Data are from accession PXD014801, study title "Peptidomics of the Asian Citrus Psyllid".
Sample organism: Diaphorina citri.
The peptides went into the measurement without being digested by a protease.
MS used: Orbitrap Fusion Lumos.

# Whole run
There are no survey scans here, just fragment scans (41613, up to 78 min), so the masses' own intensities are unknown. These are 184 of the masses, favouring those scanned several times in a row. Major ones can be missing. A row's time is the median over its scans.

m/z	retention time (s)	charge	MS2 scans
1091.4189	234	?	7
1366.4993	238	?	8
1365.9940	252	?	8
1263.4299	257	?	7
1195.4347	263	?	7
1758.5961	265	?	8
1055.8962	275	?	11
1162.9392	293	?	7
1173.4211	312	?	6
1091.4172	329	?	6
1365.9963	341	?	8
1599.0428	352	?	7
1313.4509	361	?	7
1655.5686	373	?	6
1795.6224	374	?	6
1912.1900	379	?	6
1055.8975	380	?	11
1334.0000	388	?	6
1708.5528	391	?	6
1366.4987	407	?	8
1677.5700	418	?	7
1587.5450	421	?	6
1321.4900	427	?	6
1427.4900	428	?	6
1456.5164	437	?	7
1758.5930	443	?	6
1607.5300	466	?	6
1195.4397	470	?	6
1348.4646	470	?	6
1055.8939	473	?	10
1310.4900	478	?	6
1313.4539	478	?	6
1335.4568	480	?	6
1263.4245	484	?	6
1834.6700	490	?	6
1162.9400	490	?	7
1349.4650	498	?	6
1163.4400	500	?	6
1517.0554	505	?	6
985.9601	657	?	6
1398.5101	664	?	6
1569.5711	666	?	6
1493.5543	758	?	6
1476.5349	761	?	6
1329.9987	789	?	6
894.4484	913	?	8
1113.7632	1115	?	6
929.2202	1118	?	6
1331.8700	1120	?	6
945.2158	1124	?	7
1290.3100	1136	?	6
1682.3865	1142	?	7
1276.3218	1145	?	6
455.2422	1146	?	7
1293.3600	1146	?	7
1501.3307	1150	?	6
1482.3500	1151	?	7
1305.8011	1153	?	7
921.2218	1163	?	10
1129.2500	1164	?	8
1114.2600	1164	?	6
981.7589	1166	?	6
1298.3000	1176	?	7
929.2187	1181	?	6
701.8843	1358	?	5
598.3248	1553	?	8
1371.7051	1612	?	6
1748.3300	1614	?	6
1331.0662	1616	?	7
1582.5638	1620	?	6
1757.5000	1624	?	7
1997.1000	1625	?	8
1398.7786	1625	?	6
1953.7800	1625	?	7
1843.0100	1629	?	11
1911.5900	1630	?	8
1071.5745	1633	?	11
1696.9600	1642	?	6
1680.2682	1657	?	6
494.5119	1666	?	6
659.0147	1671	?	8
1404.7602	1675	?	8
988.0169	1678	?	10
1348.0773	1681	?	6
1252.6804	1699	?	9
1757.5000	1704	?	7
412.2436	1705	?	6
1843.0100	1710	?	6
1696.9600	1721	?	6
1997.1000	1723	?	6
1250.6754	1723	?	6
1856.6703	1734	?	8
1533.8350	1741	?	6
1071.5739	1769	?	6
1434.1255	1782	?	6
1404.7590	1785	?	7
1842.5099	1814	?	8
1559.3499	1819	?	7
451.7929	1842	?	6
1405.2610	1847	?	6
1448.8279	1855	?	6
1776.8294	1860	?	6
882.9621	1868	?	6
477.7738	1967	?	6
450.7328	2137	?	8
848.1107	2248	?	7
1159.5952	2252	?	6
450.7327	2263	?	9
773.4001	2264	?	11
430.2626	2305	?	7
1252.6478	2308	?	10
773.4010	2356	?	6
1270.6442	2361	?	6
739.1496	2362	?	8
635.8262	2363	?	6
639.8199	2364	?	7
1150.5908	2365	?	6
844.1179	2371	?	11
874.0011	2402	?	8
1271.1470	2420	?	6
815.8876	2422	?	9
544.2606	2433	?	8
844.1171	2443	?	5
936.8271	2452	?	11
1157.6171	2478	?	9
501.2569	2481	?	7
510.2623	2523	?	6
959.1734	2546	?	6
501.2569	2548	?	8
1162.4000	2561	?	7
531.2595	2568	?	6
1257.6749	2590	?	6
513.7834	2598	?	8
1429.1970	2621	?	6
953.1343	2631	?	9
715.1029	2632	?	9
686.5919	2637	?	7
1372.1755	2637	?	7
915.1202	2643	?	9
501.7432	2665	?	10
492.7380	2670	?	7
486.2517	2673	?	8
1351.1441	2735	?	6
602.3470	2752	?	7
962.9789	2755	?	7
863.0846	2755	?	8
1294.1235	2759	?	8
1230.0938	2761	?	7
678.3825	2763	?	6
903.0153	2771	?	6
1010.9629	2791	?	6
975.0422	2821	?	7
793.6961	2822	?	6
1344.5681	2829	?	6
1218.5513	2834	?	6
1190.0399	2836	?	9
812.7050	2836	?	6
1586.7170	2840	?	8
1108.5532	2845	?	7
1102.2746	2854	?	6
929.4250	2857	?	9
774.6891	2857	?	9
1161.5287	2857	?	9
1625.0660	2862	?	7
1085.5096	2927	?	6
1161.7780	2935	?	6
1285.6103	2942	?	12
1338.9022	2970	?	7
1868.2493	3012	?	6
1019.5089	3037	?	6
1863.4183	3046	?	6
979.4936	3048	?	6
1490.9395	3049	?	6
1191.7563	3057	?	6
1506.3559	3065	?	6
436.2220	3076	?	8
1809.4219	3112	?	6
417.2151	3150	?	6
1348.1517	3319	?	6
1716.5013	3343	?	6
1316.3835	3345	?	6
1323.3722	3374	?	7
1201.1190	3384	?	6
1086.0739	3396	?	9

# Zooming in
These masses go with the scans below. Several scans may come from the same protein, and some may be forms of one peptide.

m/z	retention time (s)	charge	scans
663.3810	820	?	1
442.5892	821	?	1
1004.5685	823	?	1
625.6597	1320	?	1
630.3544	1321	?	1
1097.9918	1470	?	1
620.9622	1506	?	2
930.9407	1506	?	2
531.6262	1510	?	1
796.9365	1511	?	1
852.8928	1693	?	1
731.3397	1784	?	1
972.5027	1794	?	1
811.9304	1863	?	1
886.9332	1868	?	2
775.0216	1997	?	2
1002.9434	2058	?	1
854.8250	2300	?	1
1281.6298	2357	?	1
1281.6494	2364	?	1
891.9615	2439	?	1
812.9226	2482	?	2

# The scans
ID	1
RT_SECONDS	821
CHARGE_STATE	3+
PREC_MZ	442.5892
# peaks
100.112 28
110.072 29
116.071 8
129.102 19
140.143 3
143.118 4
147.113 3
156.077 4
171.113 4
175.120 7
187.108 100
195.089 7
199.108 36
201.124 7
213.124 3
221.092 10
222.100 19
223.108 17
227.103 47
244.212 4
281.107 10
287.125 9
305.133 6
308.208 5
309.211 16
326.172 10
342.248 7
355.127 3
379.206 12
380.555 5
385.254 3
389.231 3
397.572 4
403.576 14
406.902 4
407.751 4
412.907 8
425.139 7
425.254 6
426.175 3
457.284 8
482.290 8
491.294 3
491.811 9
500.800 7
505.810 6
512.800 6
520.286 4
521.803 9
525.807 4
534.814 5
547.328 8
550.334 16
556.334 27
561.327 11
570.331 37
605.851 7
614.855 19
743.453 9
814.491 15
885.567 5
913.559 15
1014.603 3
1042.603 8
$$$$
Peaks accounted for: 187.108 = y2 +PA; 500.800 = y10 2+; 550.334 = y11 2+ +V; 614.855 = y12 2+ +E; 227.103 = b2 +PE; 326.172 = b3 +V; 491.294 = b9 2+; 534.814 = b10 2+ +S; 570.331 = b11 2+ +A; 605.851 = y12-H2O 2+; 482.290 = b9-H2O 2+; 525.807 = b10-H2O 2+; 561.327 = b11-H2O 2+; 199.108 = a2; 143.118 = internal VA-CO; 171.113 = internal VA
Putative peptide: PEVATKRKASAPA
Confidence: very strong, 99%
Runners-up: none

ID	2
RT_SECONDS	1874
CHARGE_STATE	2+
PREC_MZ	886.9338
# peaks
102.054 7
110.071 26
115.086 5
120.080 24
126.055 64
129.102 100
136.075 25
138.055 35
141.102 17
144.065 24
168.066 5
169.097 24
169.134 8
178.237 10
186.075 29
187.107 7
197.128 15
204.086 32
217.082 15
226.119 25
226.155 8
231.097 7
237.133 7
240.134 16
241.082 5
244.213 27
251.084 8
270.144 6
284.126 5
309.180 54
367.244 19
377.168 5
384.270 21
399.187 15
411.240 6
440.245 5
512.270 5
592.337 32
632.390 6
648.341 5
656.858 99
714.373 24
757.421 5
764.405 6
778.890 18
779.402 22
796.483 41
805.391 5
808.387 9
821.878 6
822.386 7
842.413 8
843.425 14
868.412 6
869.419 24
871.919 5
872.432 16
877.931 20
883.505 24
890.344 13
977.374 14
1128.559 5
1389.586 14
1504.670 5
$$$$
Peaks accounted for: 384.270 = y3 +PRL-[-0.9840]; 796.483 = y7; 883.505 = y8 +S; 592.337 = y11 2+ +GSR; 656.858 = y12 2+ +E; 714.373 = y13 2+ +D; 778.890 = y14 2+ +E; 843.425 = y15 2+ +E; 217.082 = b2 +SE; 890.344 = b8; 977.374 = b9 +S; 1389.586 = b13; 821.878 = b15 2+ +PR; 367.244 = y3-NH3; 648.341 = y12-NH3 2+; 877.931 = p-H2O 2+; 102.054 = E immonium; 120.080 = F immonium; 822.386 = b15 2+ iso1
Putative peptide: SEEDEGSRSPPFAPRL-[-0.9840]
Confidence: very strong, 99%
Runners-up: none

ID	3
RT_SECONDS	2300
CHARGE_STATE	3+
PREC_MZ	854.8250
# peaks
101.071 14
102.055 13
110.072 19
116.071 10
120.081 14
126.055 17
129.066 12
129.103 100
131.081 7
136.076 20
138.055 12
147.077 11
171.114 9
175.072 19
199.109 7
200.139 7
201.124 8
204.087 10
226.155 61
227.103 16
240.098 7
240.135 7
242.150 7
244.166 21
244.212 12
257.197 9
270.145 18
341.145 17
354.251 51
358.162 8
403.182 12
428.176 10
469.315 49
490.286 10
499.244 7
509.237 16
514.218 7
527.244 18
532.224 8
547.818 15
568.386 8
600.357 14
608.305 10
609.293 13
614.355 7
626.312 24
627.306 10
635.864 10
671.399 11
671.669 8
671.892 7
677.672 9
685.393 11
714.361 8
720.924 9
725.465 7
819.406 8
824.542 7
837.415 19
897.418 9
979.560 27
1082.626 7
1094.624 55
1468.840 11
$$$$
Peaks accounted for: 116.071 = y1 +P; 244.166 = y2 +K; 469.315 = y4 +PK; 568.386 = y5 +V; 1094.624 = y10; 547.818 = y10 2+; 175.072 = b2 +SS; 403.182 = b4 +LD; 532.224 = b5 +E; 614.355 = b11 2+; 685.393 = b13 2+ +AA; 1468.840 = b14 +V; 226.155 = y2-H2O; 354.251 = y3-H2O; 979.560 = y9-H2O; 490.286 = y9-H2O 2+; 270.145 = b3-H2O; 514.218 = b5-H2O; 627.306 = b6-H2O; 147.077 = a2; 242.150 = internal VAA; 341.145 = internal PEN; 358.162 = internal LDE; 428.176 = internal PENS; 527.244 = internal PENSV; 626.312 = internal PENSVV; 102.055 = E immonium
Putative peptide: SSLDELKKNLVAAVPENSVVPKKP
Confidence: strong, 90%
Runners-up: none

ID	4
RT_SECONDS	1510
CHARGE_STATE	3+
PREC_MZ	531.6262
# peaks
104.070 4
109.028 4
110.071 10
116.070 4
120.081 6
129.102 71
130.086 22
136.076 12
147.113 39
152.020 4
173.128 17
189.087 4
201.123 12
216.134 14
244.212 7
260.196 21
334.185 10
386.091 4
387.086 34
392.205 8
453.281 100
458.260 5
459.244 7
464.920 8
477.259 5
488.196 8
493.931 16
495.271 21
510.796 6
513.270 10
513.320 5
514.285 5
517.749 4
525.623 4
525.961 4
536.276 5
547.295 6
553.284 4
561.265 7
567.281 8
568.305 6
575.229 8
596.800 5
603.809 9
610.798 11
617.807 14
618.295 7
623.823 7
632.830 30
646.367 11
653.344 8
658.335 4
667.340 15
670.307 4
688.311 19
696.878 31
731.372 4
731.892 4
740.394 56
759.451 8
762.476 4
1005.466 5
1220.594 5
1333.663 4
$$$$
Peaks accounted for: 147.113 = y1 +K; 260.196 = y2 +I; 453.281 = y7 2+; 510.796 = y8 2+ +D; 568.305 = y9 2+ +D; 632.830 = y10 2+ +E; 696.878 = y11 2+ +K; 464.920 = y11 3+; 740.394 = y12 2+ +S; 493.931 = y12 3+; 201.123 = b2 +LS; 458.260 = b4 +KE; 688.311 = b6 +DD; 536.276 = b9 2+ +VRQ; 617.807 = b10 2+ +Y; 1333.663 = b11 +V; 667.340 = b11 2+; 129.102 = y1-H2O; 130.086 = y1-NH3; 623.823 = y10-H2O 2+; 670.307 = b6-H2O; 658.335 = b11-H2O 2+; 173.128 = a2; 525.623 = p-H2O 3+; 216.134 = internal SK; 488.196 = internal KEDD; 547.295 = internal VRQY; 136.076 = Y immonium; 525.961 = p-H2O 3+ iso1
Putative peptide: LSKEDDVRQYVIK
Confidence: very strong, 99%
Runners-up: none

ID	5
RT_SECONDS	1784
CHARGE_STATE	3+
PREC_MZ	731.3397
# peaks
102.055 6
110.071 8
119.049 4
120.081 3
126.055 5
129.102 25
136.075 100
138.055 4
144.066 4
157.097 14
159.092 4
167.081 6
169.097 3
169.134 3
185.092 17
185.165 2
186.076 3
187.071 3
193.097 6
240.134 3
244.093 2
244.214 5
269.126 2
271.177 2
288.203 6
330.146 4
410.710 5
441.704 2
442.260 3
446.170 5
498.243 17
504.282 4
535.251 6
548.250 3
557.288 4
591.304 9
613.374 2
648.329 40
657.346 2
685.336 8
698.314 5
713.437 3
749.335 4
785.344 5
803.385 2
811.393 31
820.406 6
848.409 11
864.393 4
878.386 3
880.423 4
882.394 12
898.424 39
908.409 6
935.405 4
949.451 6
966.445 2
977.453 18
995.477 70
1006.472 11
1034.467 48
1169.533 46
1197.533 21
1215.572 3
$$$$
Peaks accounted for: 288.203 = y2 +RL; 504.282 = y4 +SE; 591.304 = y5 +S; 648.329 = y6 +G; 811.393 = y7 +Y; 898.424 = y8 +S; 995.477 = y9 +P; 498.243 = y9 2+; 1215.572 = y11 +GY; 698.314 = y18 3+; 442.260 = b3 +VWR; 557.288 = b4 +D; 685.336 = b6 +GA; 848.409 = b7 +Y; 977.453 = b8 +E; 1034.467 = b9 +G; 1197.533 = b10 +Y; 271.177 = y2-NH3; 880.423 = y8-H2O; 657.346 = a6; 820.406 = a7; 949.451 = a8; 1006.472 = a9; 1169.533 = a10; 157.097 = internal PS-CO; 167.081 = internal PS-H2O; 185.092 = internal PS; 187.071 = internal EG; 244.093 = internal DGA; 102.055 = E immonium; 136.075 = Y immonium; 159.092 = W immonium
Putative peptide: VWRDGAYEGYPSYGSSERL
Confidence: very strong, 99%
Runners-up: none

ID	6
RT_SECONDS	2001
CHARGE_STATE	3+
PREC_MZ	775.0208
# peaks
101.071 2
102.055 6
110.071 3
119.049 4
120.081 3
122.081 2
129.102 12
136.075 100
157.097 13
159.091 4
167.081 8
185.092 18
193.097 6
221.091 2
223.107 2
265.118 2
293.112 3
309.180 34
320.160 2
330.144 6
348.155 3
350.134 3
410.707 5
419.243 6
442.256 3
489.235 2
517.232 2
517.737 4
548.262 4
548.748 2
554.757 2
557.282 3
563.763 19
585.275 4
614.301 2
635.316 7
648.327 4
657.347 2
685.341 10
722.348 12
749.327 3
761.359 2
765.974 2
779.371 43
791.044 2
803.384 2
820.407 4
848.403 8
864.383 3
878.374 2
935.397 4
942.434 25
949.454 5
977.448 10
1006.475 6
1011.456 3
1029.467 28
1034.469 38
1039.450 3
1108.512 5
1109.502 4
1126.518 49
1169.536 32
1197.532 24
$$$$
Compared with scan 5, the neutral mass is about 131.04 Da heavier. Recurring here: that scan's b3, b4, b6, b7, b8, b9 and b10. Shifted by that mass: scan 5's y2 to 419.243 (y3 here), y4 to 635.316 (y5 here), y5 to 722.348 (y6 here), y6 to 779.371 (y7 here), y7 to 942.434 (y8 here).
Peaks accounted for: 419.243 = y3 +RLM; 635.316 = y5 +SE; 722.348 = y6 +S; 779.371 = y7 +G; 942.434 = y8 +Y; 1029.467 = y9 +S; 1126.518 = y10 +P; 563.763 = y10 2+; 442.256 = b3 +VWR; 557.282 = b4 +D; 614.301 = b5 +G; 685.341 = b6 +A; 848.403 = b7 +Y; 977.448 = b8 +E; 1034.469 = b9 +G; 517.737 = b9 2+; 1197.532 = b10 +Y; 761.359 = y7-H2O; 1011.456 = y9-H2O; 1108.512 = y10-H2O; 1109.502 = y10-NH3; 554.757 = y10-H2O 2+; 657.347 = a6; 820.407 = a7; 949.454 = a8; 1006.475 = a9; 1169.536 = a10; 157.097 = internal PS-CO; 167.081 = internal PS-H2O; 185.092 = internal PS; 193.097 = internal GY-CO; 221.091 = internal GY; 265.118 = internal YE-CO; 293.112 = internal YE; 330.144 = internal YPS-H2O; 348.155 = internal YPS; 350.134 = internal YEG; 102.055 = E immonium; 136.075 = Y immonium; 159.091 = W immonium
Putative peptide: VWRDGAYEGYPSYGSSERLM
Confidence: very strong, 99%
Runners-up: none

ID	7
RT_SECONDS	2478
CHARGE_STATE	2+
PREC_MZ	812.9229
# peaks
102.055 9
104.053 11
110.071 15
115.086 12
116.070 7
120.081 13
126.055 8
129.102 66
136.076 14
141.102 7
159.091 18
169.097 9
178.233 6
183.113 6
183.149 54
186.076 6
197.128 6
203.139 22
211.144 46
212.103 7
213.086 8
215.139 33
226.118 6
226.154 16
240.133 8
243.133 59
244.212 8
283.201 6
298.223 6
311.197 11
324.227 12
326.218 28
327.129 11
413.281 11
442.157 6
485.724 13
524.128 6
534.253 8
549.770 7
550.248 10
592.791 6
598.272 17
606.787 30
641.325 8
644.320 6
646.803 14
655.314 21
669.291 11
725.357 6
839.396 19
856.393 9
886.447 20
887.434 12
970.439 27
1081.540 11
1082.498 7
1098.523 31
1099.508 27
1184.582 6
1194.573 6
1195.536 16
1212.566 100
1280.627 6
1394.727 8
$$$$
Peaks accounted for: 203.139 = y2 +LA; 243.133 = b2 +LE; 886.447 = b8; 1098.523 = b10 +PD; 549.770 = b10 2+; 1212.566 = b11 +N; 606.787 = b11 2+; 655.314 = b12 2+ +P; 1195.536 = b11-NH3; 598.272 = b11-NH3 2+; 646.803 = b12-NH3 2+; 215.139 = a2; 324.227 = internal PLL; 327.129 = internal PDN; 442.157 = internal DPDN; 102.055 = E immonium; 104.053 = M immonium
Putative peptide: LEMGLARDPDNPLLA
Confidence: strong, 90%
Runners-up: none

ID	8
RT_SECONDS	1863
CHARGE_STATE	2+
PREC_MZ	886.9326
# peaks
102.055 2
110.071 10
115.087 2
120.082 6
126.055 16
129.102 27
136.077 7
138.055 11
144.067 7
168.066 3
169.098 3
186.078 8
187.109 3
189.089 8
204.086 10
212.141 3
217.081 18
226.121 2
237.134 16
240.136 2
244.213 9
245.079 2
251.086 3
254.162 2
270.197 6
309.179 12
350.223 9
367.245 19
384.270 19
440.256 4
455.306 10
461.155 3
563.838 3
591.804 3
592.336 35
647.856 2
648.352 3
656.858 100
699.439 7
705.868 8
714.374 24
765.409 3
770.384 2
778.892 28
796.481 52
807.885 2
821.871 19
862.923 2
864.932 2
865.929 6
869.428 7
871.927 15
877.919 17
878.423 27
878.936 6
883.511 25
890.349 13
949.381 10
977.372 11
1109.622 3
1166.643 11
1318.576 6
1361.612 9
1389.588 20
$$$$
The same precursor as scan 2 and at about the same time. Shared peaks include that scan's b15 2+, y3, y7, y8, y11 2+, y12 2+, y13 2+ and y14 2+.
Peaks accounted for: 384.270 = y3 +PRL-[-0.9840]; 455.306 = y4 +A; 699.439 = y6 +PF; 796.481 = y7 +P; 883.511 = y8 +S; 592.336 = y11 2+ +GSR; 656.858 = y12 2+ +E; 714.374 = y13 2+ +D; 778.892 = y14 2+ +E; 217.081 = b2 +SE; 461.155 = b4 +ED; 890.349 = b8; 977.372 = b9 +S; 1389.588 = b13; 821.871 = b15 2+ +PR; 270.197 = y2-NH3; 367.245 = y3-NH3; 1109.622 = y10-NH3; 1166.643 = y11-NH3; 647.856 = y12-H2O 2+; 648.352 = y12-NH3 2+; 705.868 = y13-NH3 2+; 770.384 = y14-NH3 2+; 189.089 = a2; 949.381 = a9; 877.919 = p-H2O 2+; 878.423 = p-NH3 2+; 169.098 = internal AP; 254.162 = internal PR; 102.055 = E immonium; 120.082 = F immonium
Putative peptide: SEEDEGSRSPPFAPRL-[-0.9840]
Confidence: very strong, 99%
Runners-up: none

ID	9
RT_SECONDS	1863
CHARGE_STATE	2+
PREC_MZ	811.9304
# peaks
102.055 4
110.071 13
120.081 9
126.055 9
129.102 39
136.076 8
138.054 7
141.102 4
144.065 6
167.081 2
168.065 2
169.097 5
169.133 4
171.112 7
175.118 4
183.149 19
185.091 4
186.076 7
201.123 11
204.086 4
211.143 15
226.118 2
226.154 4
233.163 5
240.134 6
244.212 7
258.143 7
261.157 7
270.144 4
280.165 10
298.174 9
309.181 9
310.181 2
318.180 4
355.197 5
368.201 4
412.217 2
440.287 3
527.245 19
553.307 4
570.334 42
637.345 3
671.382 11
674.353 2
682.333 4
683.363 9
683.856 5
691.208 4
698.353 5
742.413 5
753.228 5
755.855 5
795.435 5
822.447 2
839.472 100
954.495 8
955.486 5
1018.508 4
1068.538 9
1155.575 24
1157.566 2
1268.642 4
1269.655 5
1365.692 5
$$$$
Peaks accounted for: 570.334 = y5; 671.382 = y6 +T; 742.413 = y7 +A; 839.472 = y8 +P; 954.495 = y9 +D; 1068.538 = y10 +N; 1155.575 = y11 +S; 1268.642 = y12 +L; 1365.692 = y13 +P; 683.363 = y13 2+; 171.112 = b2 +LG; 258.143 = b3 +S; 355.197 = b4 +P; 553.307 = y5-NH3; 822.447 = y8-NH3; 674.353 = y13-H2O 2+; 240.134 = b3-H2O; 141.102 = internal PA-CO; 167.081 = internal SP-H2O; 169.097 = internal PA; 183.149 = internal PL-CO; 185.091 = internal SP; 201.123 = internal LS; 211.143 = internal PL; 270.144 = internal PAT; 280.165 = internal SPL-H2O; 298.174 = internal SPL; 368.201 = internal PNR; 412.217 = internal PLSN; 527.245 = internal PLSND; 1269.655 = y12 iso1
Putative peptide: LGSPLSNDPATPNRLA
Confidence: very strong, 99%
Runners-up: none

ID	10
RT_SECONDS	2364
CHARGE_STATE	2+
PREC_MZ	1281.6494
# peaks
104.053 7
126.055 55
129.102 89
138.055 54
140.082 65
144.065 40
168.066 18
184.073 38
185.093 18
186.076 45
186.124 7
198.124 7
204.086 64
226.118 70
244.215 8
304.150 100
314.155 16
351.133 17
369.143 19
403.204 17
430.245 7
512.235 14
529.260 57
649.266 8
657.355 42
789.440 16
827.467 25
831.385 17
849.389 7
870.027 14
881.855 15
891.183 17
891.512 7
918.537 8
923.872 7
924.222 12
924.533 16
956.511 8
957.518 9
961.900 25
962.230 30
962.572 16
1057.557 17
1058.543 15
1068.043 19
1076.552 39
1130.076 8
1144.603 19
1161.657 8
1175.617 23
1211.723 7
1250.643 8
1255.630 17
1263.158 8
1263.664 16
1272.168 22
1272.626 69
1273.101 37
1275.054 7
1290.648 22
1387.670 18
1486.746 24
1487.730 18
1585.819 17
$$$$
Peaks accounted for: 304.150 = y3 +PST; 529.260 = y5 +PQ; 657.355 = y6 +K; 827.467 = y8 +GL; 956.511 = y9 +E; 1057.557 = y10 +T; 1144.603 = y11 +S; 1272.626 = y12 +Q; 1387.670 = y13 +D; 1486.746 = y14 +V; 1585.819 = y15 +V; 957.518 = y18 2+ +SLK; 403.204 = b4; 649.266 = b6 +MD; 849.389 = b8 +SL; 1076.552 = b10 +KV; 1175.617 = b11 +V; 1290.648 = b12 +D; 1130.076 = b21 2+; 512.235 = y5-NH3; 1255.630 = y12-NH3; 314.155 = b3-H2O; 831.385 = b8-H2O; 1058.543 = b10-H2O; 1487.730 = b14-H2O; 185.093 = internal PS; 198.124 = internal PQ-CO; 226.118 = internal PQ; 104.053 = M immonium
Putative peptide: LSMAMDSLKVVDQSTEGLKPQPST
Confidence: very strong, 99%
Runners-up: none

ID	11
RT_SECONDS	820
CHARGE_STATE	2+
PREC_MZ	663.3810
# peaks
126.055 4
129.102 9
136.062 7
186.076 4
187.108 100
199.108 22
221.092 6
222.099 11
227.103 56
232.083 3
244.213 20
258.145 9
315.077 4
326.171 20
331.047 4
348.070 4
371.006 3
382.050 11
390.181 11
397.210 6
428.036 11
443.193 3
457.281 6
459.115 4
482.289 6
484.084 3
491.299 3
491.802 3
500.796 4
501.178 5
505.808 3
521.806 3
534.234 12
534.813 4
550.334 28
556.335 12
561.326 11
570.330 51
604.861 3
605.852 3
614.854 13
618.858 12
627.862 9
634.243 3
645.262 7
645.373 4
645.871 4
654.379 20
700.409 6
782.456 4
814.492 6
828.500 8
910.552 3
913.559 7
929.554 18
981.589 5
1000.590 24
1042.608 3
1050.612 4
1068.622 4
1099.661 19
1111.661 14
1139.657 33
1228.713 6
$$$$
The same neutral mass as scan 1, at another charge and at about the same time. Recurring here: scan 1's b3, b9 2+, b10 2+, b11 2+, y2, y10 2+, y11 2+ and y12 2+.
Peaks accounted for: 187.108 = y2 +PA; 258.145 = y3 +A; 700.409 = y7; 828.500 = y8 +K; 929.554 = y9 +T; 1000.590 = y10 +A; 500.796 = y10 2+; 1099.661 = y11 +V; 550.334 = y11 2+; 1228.713 = y12 +E; 614.854 = y12 2+; 227.103 = b2 +PE; 326.171 = b3 +V; 397.210 = b4 +A; 782.456 = b7 +TKR; 910.552 = b8 +K; 981.589 = b9 +A; 491.299 = b9 2+; 1068.622 = b10 +S; 534.813 = b10 2+; 1139.657 = b11 +A; 570.330 = b11 2+; 618.858 = b12 2+ +P; 605.852 = y12-H2O 2+; 482.289 = b9-H2O 2+; 1050.612 = b10-H2O; 561.326 = b11-H2O 2+; 199.108 = a2; 1111.661 = a11; 654.379 = p-H2O 2+; 491.802 = b9 2+ iso1
Putative peptide: PEVATKRKASAPA
Confidence: very strong, 99%
Runners-up: none

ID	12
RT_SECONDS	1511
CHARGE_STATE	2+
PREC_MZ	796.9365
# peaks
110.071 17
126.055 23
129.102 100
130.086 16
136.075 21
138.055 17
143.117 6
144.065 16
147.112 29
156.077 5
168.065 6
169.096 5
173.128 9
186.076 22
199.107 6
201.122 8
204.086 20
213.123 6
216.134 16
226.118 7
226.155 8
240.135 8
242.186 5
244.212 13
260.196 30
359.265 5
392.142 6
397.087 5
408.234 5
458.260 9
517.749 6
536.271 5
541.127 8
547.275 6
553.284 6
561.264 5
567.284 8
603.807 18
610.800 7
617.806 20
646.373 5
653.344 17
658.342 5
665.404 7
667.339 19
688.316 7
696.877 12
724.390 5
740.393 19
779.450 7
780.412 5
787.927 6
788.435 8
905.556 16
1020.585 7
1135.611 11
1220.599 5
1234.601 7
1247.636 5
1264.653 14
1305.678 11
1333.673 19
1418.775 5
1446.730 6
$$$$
The same neutral mass as scan 4, in a different charge state and at about the same time. Recurring here: scan 4's b9 2+, b10 2+, b11, b11 2+, y1, y2, y11 2+ and y12 2+.
Peaks accounted for: 147.112 = y1 +K; 260.196 = y2 +I; 359.265 = y3 +V; 905.556 = y7; 1020.585 = y8 +D; 1135.611 = y9 +D; 1264.653 = y10 +E; 696.877 = y11 2+ +K; 740.393 = y12 2+ +S; 201.122 = b2 +LS; 458.260 = b4 +KE; 688.316 = b6 +DD; 536.271 = b9 2+ +VRQ; 1234.601 = b10 +Y; 617.806 = b10 2+; 1333.673 = b11 +V; 667.339 = b11 2+; 129.102 = y1-H2O; 130.086 = y1-NH3; 242.186 = y2-H2O; 1247.636 = y10-NH3; 173.128 = a2; 1305.678 = a11; 787.927 = p-H2O 2+; 216.134 = internal SK; 136.075 = Y immonium; 788.435 = p-H2O 2+ iso1
Putative peptide: LSKEDDVRQYVIK
Confidence: very strong, 99%
Runners-up: none

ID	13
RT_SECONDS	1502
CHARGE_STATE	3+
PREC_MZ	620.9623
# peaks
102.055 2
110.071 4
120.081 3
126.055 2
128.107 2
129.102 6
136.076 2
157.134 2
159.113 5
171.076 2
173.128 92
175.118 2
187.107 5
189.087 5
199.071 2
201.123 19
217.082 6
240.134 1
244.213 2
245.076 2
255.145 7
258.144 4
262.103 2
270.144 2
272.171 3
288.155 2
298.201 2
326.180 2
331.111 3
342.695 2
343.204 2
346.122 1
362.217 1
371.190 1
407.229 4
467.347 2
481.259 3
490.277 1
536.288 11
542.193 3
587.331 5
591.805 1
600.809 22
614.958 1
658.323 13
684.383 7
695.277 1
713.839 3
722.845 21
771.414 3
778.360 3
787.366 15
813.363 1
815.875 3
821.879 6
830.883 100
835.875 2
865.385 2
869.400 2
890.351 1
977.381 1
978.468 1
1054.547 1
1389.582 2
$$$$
Peaks accounted for: 175.118 = y1 +R; 272.171 = y2 +P; 490.277 = y4 +FA; 587.331 = y5 +P; 684.383 = y6 +P; 342.695 = y6 2+; 771.414 = y7 +S; 536.288 = y10 2+ +GSR; 600.809 = y11 2+ +E; 658.323 = y12 2+ +D; 722.845 = y13 2+ +E; 787.366 = y14 2+ +E; 830.883 = y15 2+ +S; 201.123 = b2 +SL; 288.155 = b3 +S; 255.145 = y2-NH3; 326.180 = y3-NH3; 1054.547 = y10-NH3; 591.805 = y11-H2O 2+; 713.839 = y13-H2O 2+; 778.360 = y14-H2O 2+; 821.879 = y15-H2O 2+; 270.144 = b3-H2O; 173.128 = a2; 614.958 = p-H2O 3+; 189.087 = internal SE-CO; 199.071 = internal SE-H2O; 217.082 = internal SE; 245.076 = internal ED; 346.122 = internal SEE; 102.055 = E immonium; 120.081 = F immonium
Putative peptide: SLSEEDEGSRSPPFAPR
Confidence: very strong, 99%
Runners-up: none

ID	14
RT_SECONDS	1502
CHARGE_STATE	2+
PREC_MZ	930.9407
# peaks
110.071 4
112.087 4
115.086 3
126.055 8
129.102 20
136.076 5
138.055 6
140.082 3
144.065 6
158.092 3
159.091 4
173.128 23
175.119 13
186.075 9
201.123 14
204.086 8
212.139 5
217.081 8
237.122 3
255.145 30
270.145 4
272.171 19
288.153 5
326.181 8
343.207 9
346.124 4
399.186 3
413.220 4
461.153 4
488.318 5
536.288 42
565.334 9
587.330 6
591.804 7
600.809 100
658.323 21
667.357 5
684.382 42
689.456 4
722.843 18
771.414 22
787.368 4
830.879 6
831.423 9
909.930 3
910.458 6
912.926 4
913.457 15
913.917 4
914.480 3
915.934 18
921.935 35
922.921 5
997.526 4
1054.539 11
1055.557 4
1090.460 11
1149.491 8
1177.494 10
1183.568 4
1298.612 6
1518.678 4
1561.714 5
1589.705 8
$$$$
Same neutral mass as scan 13, in a different charge state and at about the same time. Shared peaks include scan 13's y6, y7, y10 2+, y11 2+, y12 2+, y13 2+, y14 2+ and y15 2+.
Peaks accounted for: 175.119 = y1 +R; 272.171 = y2 +P; 343.207 = y3 +A; 587.330 = y5 +PF; 684.382 = y6 +P; 771.414 = y7 +S; 536.288 = y10 2+ +GSR; 600.809 = y11 2+ +E; 658.323 = y12 2+ +D; 722.843 = y13 2+ +E; 787.368 = y14 2+ +E; 830.879 = y15 2+ +S; 201.123 = b2 +SL; 288.153 = b3 +S; 1090.460 = b10; 1177.494 = b11 +S; 1518.678 = b14 +PPF; 1589.705 = b15 +A; 158.092 = y1-NH3; 255.145 = y2-NH3; 326.181 = y3-NH3; 667.357 = y6-NH3; 997.526 = y9-NH3; 1054.539 = y10-NH3; 591.804 = y11-H2O 2+; 1298.612 = y12-NH3; 270.145 = b3-H2O; 399.186 = b4-H2O; 173.128 = a2; 1561.714 = a15; 921.935 = p-H2O 2+; 217.081 = internal SE; 346.124 = internal SEE; 413.220 = internal PPFA; 461.153 = internal SEED; 112.087 = R-NH3 immonium
Putative peptide: SLSEEDEGSRSPPFAPR
Confidence: very strong, 99%
Runners-up: none

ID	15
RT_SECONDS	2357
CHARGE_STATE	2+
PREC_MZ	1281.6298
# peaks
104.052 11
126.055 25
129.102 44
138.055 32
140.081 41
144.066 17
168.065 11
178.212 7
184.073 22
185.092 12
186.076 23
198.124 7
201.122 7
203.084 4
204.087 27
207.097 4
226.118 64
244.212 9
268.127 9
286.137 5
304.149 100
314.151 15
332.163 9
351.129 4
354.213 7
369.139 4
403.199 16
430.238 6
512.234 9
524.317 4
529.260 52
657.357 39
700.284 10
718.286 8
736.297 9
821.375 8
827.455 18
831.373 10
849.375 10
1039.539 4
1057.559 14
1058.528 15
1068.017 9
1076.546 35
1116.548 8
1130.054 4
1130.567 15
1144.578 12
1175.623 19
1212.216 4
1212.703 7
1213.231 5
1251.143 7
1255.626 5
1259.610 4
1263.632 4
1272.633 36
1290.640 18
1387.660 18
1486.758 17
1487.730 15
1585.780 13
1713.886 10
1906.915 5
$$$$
The same precursor as scan 10 and at about the same time. Shared peaks include scan 10's y5, y6, y8, y10, y11, y12, y13 and y14.
Peaks accounted for: 207.097 = y2 +ST; 304.149 = y3 +P; 529.260 = y5 +PQ; 657.357 = y6 +K; 827.455 = y8 +GL; 1057.559 = y10 +TE; 1144.578 = y11 +S; 1272.633 = y12 +Q; 1387.660 = y13 +D; 1486.758 = y14 +V; 1585.780 = y15 +V; 1713.886 = y16 +K; 201.122 = b2 +LS; 332.163 = b3 +M; 403.199 = b4 +A; 736.297 = b7 +MDS; 849.375 = b8 +L; 1076.546 = b10 +KV; 1175.623 = b11 +V; 1290.640 = b12 +D; 1130.054 = b21 2+; 286.137 = y3-H2O; 512.234 = y5-NH3; 1039.539 = y10-H2O; 1255.626 = y12-NH3; 314.151 = b3-H2O; 718.286 = b7-H2O; 831.373 = b8-H2O; 1058.528 = b10-H2O; 1487.730 = b14-H2O; 185.092 = internal PS; 198.124 = internal PQ-CO; 203.084 = internal MA; 226.118 = internal PQ; 354.213 = internal KPQ; 104.052 = M immonium
Putative peptide: LSMAMDSLKVVDQSTEGLKPQPST
Confidence: strong, 90%
Runners-up: none

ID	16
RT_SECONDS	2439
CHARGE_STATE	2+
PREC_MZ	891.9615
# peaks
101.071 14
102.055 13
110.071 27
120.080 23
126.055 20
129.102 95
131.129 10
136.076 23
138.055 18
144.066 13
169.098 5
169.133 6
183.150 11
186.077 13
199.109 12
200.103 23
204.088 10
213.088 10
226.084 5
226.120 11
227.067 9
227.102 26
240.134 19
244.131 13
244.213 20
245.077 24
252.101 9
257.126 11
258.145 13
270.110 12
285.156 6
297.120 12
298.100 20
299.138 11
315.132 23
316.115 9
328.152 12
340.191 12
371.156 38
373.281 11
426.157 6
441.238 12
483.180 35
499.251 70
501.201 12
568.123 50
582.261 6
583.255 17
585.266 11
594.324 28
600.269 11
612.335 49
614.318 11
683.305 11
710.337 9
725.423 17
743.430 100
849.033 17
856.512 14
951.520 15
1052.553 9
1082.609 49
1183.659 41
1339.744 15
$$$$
Peaks accounted for: 373.281 = y3 +KLL; 743.430 = y7; 856.512 = y8 +I; 1082.609 = y10 +PE; 1183.659 = y11 +T; 1339.744 = y13 +GV; 245.077 = b2 +ED; 316.115 = b3 +A; 501.201 = b5 +QG; 600.269 = b6 +V; 725.423 = y7-H2O; 227.067 = b2-H2O; 298.100 = b3-H2O; 426.157 = b4-H2O; 483.180 = b5-H2O; 683.305 = b7-H2O; 102.055 = a1; 240.134 = internal GVT-H2O; 257.126 = internal AQG; 258.145 = internal GVT; 285.156 = internal QGV; 315.132 = internal DAQ; 328.152 = internal TPE; 371.156 = internal PSAD; 499.251 = internal PSADK; 612.335 = internal PSADKL; 101.071 = Q immonium
Putative peptide: EDAQGVTPEIPSADKLL
Confidence: very strong, 99%
Runners-up: none

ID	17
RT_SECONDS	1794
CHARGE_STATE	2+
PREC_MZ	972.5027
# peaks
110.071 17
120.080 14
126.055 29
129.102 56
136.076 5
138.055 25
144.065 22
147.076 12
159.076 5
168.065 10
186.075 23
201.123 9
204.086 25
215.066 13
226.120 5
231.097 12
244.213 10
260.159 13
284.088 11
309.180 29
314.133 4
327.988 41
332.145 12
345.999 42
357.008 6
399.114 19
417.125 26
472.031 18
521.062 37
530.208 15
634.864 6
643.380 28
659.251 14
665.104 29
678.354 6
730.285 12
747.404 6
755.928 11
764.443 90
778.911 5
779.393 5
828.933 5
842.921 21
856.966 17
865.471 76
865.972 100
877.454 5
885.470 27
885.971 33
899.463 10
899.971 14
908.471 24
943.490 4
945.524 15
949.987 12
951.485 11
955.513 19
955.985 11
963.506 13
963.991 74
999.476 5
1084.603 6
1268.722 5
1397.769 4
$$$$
Peaks accounted for: 147.076 = y1 +Q; 260.159 = y2 +I; 945.524 = y8; 643.380 = y11 2+ +AIR; 764.443 = y13 2+ +LE; 865.471 = y15 2+ +SD; 215.066 = b2 +[+42.0106]-GD; 417.125 = b4 +SD; 530.208 = b5 +L; 659.251 = b6 +E; 730.285 = b7 +A; 999.476 = b9 +IR; 842.921 = b15 2+; 899.463 = b16 2+ +I; 1084.603 = y9-NH3; 1268.722 = y11-NH3; 634.864 = y11-NH3 2+; 1397.769 = y12-NH3; 755.928 = y13-NH3 2+; 856.966 = y15-NH3 2+; 284.088 = b3-H2O; 399.114 = b4-H2O; 963.506 = p-H2O 2+; 963.991 = p-NH3 2+; 865.972 = y15 2+ iso1; 899.971 = b16 2+ iso1
Putative peptide: [+42.0106]-GDSDLEAIRAKRMAQIQ
Confidence: very strong, 99%
Runners-up: none

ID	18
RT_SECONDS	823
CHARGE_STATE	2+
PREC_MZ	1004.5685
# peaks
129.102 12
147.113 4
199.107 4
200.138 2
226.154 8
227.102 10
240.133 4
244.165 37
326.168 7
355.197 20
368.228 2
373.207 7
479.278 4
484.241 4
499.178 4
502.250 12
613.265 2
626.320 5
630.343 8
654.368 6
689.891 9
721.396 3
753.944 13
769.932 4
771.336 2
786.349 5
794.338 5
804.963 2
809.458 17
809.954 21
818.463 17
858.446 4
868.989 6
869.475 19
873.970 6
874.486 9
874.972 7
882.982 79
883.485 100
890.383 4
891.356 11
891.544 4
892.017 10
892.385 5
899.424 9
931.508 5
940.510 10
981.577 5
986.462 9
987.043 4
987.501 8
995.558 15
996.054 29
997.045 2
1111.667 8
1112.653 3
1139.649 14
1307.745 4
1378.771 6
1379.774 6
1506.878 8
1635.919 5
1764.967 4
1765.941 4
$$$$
Relative to scan 11, this peptide measures about 682.38 Da heavier. The peaks in common include scan 11's b2, b3, b9 and b11. Shifted by that mass: scan 11's y2 to 869.475 (y8 here), y3 to 940.510 (y9 here).
Peaks accounted for: 147.113 = y1 +K; 244.165 = y2 +P; 373.207 = y3 +E; 502.250 = y4 +E; 630.343 = y5 +K; 869.475 = y8 +PAA; 940.510 = y9 +A; 227.102 = b2 +PE; 326.168 = b3 +V; 981.577 = b9; 1139.649 = b11 +SA; 1307.745 = b13 +PA; 654.368 = b13 2+; 1378.771 = b14 +A; 689.891 = b14 2+; 1506.878 = b15 +K; 753.944 = b15 2+; 1635.919 = b16 +E; 818.463 = b16 2+; 1764.967 = b17 +E; 882.982 = b17 2+; 931.508 = b18 2+ +P; 129.102 = y1-H2O; 226.154 = y2-H2O; 355.197 = y3-H2O; 484.241 = y4-H2O; 809.458 = b16-H2O 2+; 809.954 = b16-NH3 2+; 873.970 = b17-H2O 2+; 199.107 = a2; 995.558 = p-H2O 2+; 996.054 = p-NH3 2+; 200.138 = internal KA; 240.133 = internal APA; 368.228 = internal PAAK; 883.485 = b17 2+ iso1; 1379.774 = b14 iso1
Putative peptide: PEVATKRKASAPAAKEEPK
Confidence: very strong, 99%
Runners-up: none

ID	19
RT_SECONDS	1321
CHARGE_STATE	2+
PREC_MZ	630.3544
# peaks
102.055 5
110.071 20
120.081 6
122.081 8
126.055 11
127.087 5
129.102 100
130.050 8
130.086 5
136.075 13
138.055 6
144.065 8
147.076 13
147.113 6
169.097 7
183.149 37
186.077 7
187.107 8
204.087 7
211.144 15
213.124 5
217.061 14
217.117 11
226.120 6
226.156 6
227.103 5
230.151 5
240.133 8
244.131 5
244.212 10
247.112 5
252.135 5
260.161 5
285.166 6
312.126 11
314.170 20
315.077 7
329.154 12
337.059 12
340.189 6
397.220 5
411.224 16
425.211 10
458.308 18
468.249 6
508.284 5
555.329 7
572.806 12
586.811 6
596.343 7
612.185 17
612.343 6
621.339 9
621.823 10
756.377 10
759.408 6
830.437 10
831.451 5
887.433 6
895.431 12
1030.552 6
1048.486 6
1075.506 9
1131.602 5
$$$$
Peaks accounted for: 217.117 = y2 +PT; 314.170 = y3 +P; 411.224 = y4 +P; 468.249 = y5 +G; 596.343 = y6 +K; 759.408 = y7 +Y; 830.437 = y8 +A; 1030.552 = y10 +SL; 1131.602 = y11 +T; 230.151 = b2 +KT; 102.055 = y1-H2O; 213.124 = b2-NH3; 621.339 = p-H2O 2+; 136.075 = Y immonium
Putative peptide: KTSLAYKGPPPT
Confidence: very strong, 99%
Runners-up: none

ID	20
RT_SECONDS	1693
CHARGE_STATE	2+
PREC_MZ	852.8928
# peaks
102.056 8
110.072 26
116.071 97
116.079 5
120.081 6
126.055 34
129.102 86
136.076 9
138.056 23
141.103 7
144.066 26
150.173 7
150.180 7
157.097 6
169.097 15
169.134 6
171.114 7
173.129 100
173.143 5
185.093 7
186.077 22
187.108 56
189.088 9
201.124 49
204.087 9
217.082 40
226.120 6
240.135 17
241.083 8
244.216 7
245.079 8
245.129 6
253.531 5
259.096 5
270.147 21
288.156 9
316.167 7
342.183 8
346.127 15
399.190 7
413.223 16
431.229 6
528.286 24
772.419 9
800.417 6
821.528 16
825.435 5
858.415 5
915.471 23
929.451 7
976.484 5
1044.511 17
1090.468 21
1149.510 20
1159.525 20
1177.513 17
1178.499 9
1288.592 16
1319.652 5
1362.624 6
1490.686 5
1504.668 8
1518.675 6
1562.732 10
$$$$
Compared with scan 13, the neutral mass is about 156.09 Da lighter. Recurring here: scan 13's b2 and b3. Shifted by that mass: scan 13's y5 to 431.229 (y4 here), y6 to 528.286 (y5 here).
Peaks accounted for: 116.071 = y1 +P; 187.108 = y2 +A; 431.229 = y4 +PF; 528.286 = y5 +P; 915.471 = y9; 1044.511 = y10 +E; 1288.592 = y12 +ED; 1504.668 = y14 +SE; 201.124 = b2 +SL; 288.156 = b3 +S; 1090.468 = b10; 1177.513 = b11 +S; 1518.675 = b14 +PPF; 169.097 = y2-H2O; 316.167 = y3-H2O; 413.223 = y4-H2O; 270.147 = b3-H2O; 399.190 = b4-H2O; 173.129 = a2; 1149.510 = a11; 1490.686 = a14; 157.097 = internal SP-CO; 185.093 = internal SP; 189.088 = internal SE-CO; 217.082 = internal SE; 241.083 = internal EE-H2O; 245.079 = internal ED; 245.129 = internal PF; 259.096 = internal EE; 342.183 = internal PPF; 346.127 = internal SEE; 102.056 = E immonium; 120.081 = F immonium
Putative peptide: SLSEEDEGSRSPPFAP
Confidence: very strong, 99%
Runners-up: none

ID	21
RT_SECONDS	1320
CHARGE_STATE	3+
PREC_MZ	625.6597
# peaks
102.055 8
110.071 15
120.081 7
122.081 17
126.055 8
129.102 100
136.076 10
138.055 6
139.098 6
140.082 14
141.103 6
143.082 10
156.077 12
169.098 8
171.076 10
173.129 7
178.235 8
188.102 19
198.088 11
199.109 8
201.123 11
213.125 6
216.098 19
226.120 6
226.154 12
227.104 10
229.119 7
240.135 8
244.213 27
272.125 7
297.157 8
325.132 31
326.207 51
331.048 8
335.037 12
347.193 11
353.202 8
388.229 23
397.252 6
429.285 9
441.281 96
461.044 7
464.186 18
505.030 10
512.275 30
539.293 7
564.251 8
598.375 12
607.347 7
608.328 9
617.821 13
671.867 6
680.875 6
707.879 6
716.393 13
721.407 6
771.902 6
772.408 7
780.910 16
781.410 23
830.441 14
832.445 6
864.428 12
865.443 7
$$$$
Peaks accounted for: 347.193 = y3 +KAE; 832.445 = y7; 680.875 = y12 2+; 716.393 = y13 2+ +A; 780.910 = y14 2+ +E; 830.441 = y15 2+ +V; 216.098 = b2 +NT; 671.867 = y12-H2O 2+; 707.879 = y13-NH3 2+; 771.902 = y14-H2O 2+; 772.408 = y14-NH3 2+; 198.088 = b2-H2O; 297.157 = b3-H2O; 188.102 = a2; 102.055 = E immonium; 781.410 = y14 2+ iso1
Putative peptide: NTVEAAVTEKKEEVKAE
Confidence: strong, 90%
Runners-up: none

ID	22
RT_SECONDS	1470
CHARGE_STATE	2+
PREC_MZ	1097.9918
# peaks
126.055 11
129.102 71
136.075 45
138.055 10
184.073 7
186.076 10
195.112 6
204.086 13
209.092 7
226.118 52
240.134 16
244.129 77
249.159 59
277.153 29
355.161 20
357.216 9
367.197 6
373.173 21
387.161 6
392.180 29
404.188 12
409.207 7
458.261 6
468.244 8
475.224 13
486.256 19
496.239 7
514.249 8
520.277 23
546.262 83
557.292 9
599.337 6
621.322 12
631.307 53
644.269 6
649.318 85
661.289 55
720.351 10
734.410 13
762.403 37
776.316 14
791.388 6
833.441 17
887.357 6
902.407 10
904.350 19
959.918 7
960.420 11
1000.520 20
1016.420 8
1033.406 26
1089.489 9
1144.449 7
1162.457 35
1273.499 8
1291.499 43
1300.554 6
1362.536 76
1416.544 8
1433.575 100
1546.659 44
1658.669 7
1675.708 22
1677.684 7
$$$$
Peaks accounted for: 404.188 = y3 +RND; 475.224 = y4 +A; 546.262 = y5 +A; 661.289 = y6 +D; 776.316 = y7 +D; 1162.457 = y10 +EEQ; 1291.499 = y11 +E; 1362.536 = y12 +A; 1433.575 = y13 +A; 1546.659 = y14 +I; 1675.708 = y15 +E; 902.407 = y16 2+ +K; 959.918 = y17 2+ +D; 277.153 = b2 +YL; 392.180 = b3 +D; 520.277 = b4 +K; 649.318 = b5 +E; 762.403 = b6 +I; 833.441 = b7 +A; 387.161 = y3-NH3; 1144.449 = y10-H2O; 1273.499 = y11-H2O; 1416.544 = y13-NH3; 1658.669 = y15-NH3; 631.307 = b5-H2O; 249.159 = a2; 621.322 = a5; 734.410 = a6; 244.129 = internal DK; 355.161 = internal DKE-H2O; 373.173 = internal DKE; 486.256 = internal LDKE; 136.075 = Y immonium; 960.420 = y17 2+ iso1
Putative peptide: YLDKEIAAEEEQDDAARND
Confidence: very strong, 99%
Runners-up: none

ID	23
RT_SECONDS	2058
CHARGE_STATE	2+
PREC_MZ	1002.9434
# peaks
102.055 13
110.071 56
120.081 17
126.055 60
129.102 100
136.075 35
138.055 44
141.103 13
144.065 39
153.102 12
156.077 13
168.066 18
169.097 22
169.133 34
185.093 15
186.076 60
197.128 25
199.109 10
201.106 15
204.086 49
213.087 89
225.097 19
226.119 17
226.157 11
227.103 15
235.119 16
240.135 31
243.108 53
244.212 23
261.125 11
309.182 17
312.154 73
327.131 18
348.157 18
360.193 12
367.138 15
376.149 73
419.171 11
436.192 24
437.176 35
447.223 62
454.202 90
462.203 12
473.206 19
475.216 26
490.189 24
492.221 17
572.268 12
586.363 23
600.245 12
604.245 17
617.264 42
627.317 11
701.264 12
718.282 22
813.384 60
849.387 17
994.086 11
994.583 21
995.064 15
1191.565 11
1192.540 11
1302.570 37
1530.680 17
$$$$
Peaks accounted for: 243.108 = y2 +HS; 454.202 = y4 +PN; 617.264 = y5 +Y; 813.384 = y7 +PV; 1302.570 = y11; 197.128 = b2 +VP; 312.154 = b3 +D; 475.216 = b4 +Y; 572.268 = b5 +P; 225.097 = y2-H2O; 436.192 = y4-H2O; 437.176 = y4-NH3; 600.245 = y5-NH3; 169.133 = a2; 447.223 = a4; 327.131 = internal PDN; 360.193 = internal YPV; 376.149 = internal PDY; 490.189 = internal PDNY; 604.245 = internal PDYPM; 718.282 = internal PMPDNY; 110.071 = H immonium; 136.075 = Y immonium
Putative peptide: VPDYPMPDNYPVYPNHS
Confidence: very strong, 99%
Runners-up: none

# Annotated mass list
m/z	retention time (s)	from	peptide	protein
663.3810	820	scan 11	PEVATKRKASAPA	Histone H1-II-like (A0A1S3D8U5)
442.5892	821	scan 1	PEVATKRKASAPA	Histone H1-II-like (A0A1S3D8U5)
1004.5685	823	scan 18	PEVATKRKASAPAAKEEPK	Histone H1-II-like (A0A1S3D8U5)
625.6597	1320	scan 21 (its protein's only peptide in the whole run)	NTVEAAVTEKKEEVKAE	Neurofilament heavy polypeptide (A0A3Q0J881) (rests on one peptide)
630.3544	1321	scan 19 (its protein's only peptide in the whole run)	KTSLAYKGPPPT	PDZ and LIM domain protein Zasp-like (A0A3Q0J5H7) (rests on one peptide)
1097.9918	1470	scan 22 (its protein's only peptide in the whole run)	YLDKEIAAEEEQDDAARND	ATP synthase subunit b (Q0PXW9) (rests on one peptide)
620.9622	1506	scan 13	SLSEEDEGSRSPPFAPR	Neuropeptide PK (A0A2U9PFZ4)
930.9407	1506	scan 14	SLSEEDEGSRSPPFAPR	Neuropeptide PK (A0A2U9PFZ4)
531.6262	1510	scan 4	LSKEDDVRQYVIK	Small ribosomal subunit protein eS6 (A0A3Q0INC1)
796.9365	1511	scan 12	LSKEDDVRQYVIK	Small ribosomal subunit protein eS6 (A0A3Q0INC1)
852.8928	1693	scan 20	SLSEEDEGSRSPPFAP	Neuropeptide PK (A0A2U9PFZ4)
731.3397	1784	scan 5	VWRDGAYEGYPSYGSSERL	Uncharacterized protein LOC103523241 (A0A1S3DSU7)
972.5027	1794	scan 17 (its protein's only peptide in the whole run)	[+42.0106]-GDSDLEAIRAKRMAQIQ	Programmed cell death protein 5 isoform X1 (A0A3Q0IK12) (rests on one peptide)
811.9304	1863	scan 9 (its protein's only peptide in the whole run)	LGSPLSNDPATPNRLA	Uncharacterized protein LOC108251961 (A0A1S4E794) (rests on one peptide)
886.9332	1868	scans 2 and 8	SEEDEGSRSPPFAPRL-[-0.9840]	Neuropeptide PK (A0A2U9PFZ4)
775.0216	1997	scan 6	VWRDGAYEGYPSYGSSERLM	Uncharacterized protein LOC103523241 (A0A1S3DSU7)
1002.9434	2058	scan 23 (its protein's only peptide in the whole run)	VPDYPMPDNYPVYPNHS	Flavin-containing monooxygenase (A0A1S3DJ27) (rests on one peptide)
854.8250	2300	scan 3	SSLDELKKNLVAAVPENSVVPKKP	Uncharacterized protein LOC103515738 isoform X1 (A0A1S3DC18)
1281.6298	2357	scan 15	LSMAMDSLKVVDQSTEGLKPQPST	Uncharacterized protein LOC113470588 (A0A3Q0J8Z6)
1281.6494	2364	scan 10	LSMAMDSLKVVDQSTEGLKPQPST	Uncharacterized protein LOC113470588 (A0A3Q0J8Z6)
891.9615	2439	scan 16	EDAQGVTPEIPSADKLL	Uncharacterized protein LOC103515738 isoform X1 (A0A1S3DC18)
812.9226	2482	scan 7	LEMGLARDPDNPLLA	Neuropeptide PK (A0A2U9PFZ4)

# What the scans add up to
- Scans 1, 11 and 18: 2 peptides of Histone H1-II-like (LOC103513761, A0A1S3D8U5). These scans cover residues 2-20 of its 96 residues.
- Scans 2, 7, 8, 13, 14 and 20: 4 peptides of Neuropeptide PK (A0A2U9PFZ4). These scans cover residues 51-65 and 146-163 of its 200 residues.
- Scans 3 and 16: 2 peptides of Uncharacterized protein LOC103515738 isoform X1 (LOC103515738, A0A1S3DC18). These scans cover residues 26-42 and 80-103 of its 103 residues.
- Scans 5 and 6: 2 peptides of Uncharacterized protein LOC103523241 (LOC103523241, A0A1S3DSU7). These scans cover residues 149-168 of its 336 residues.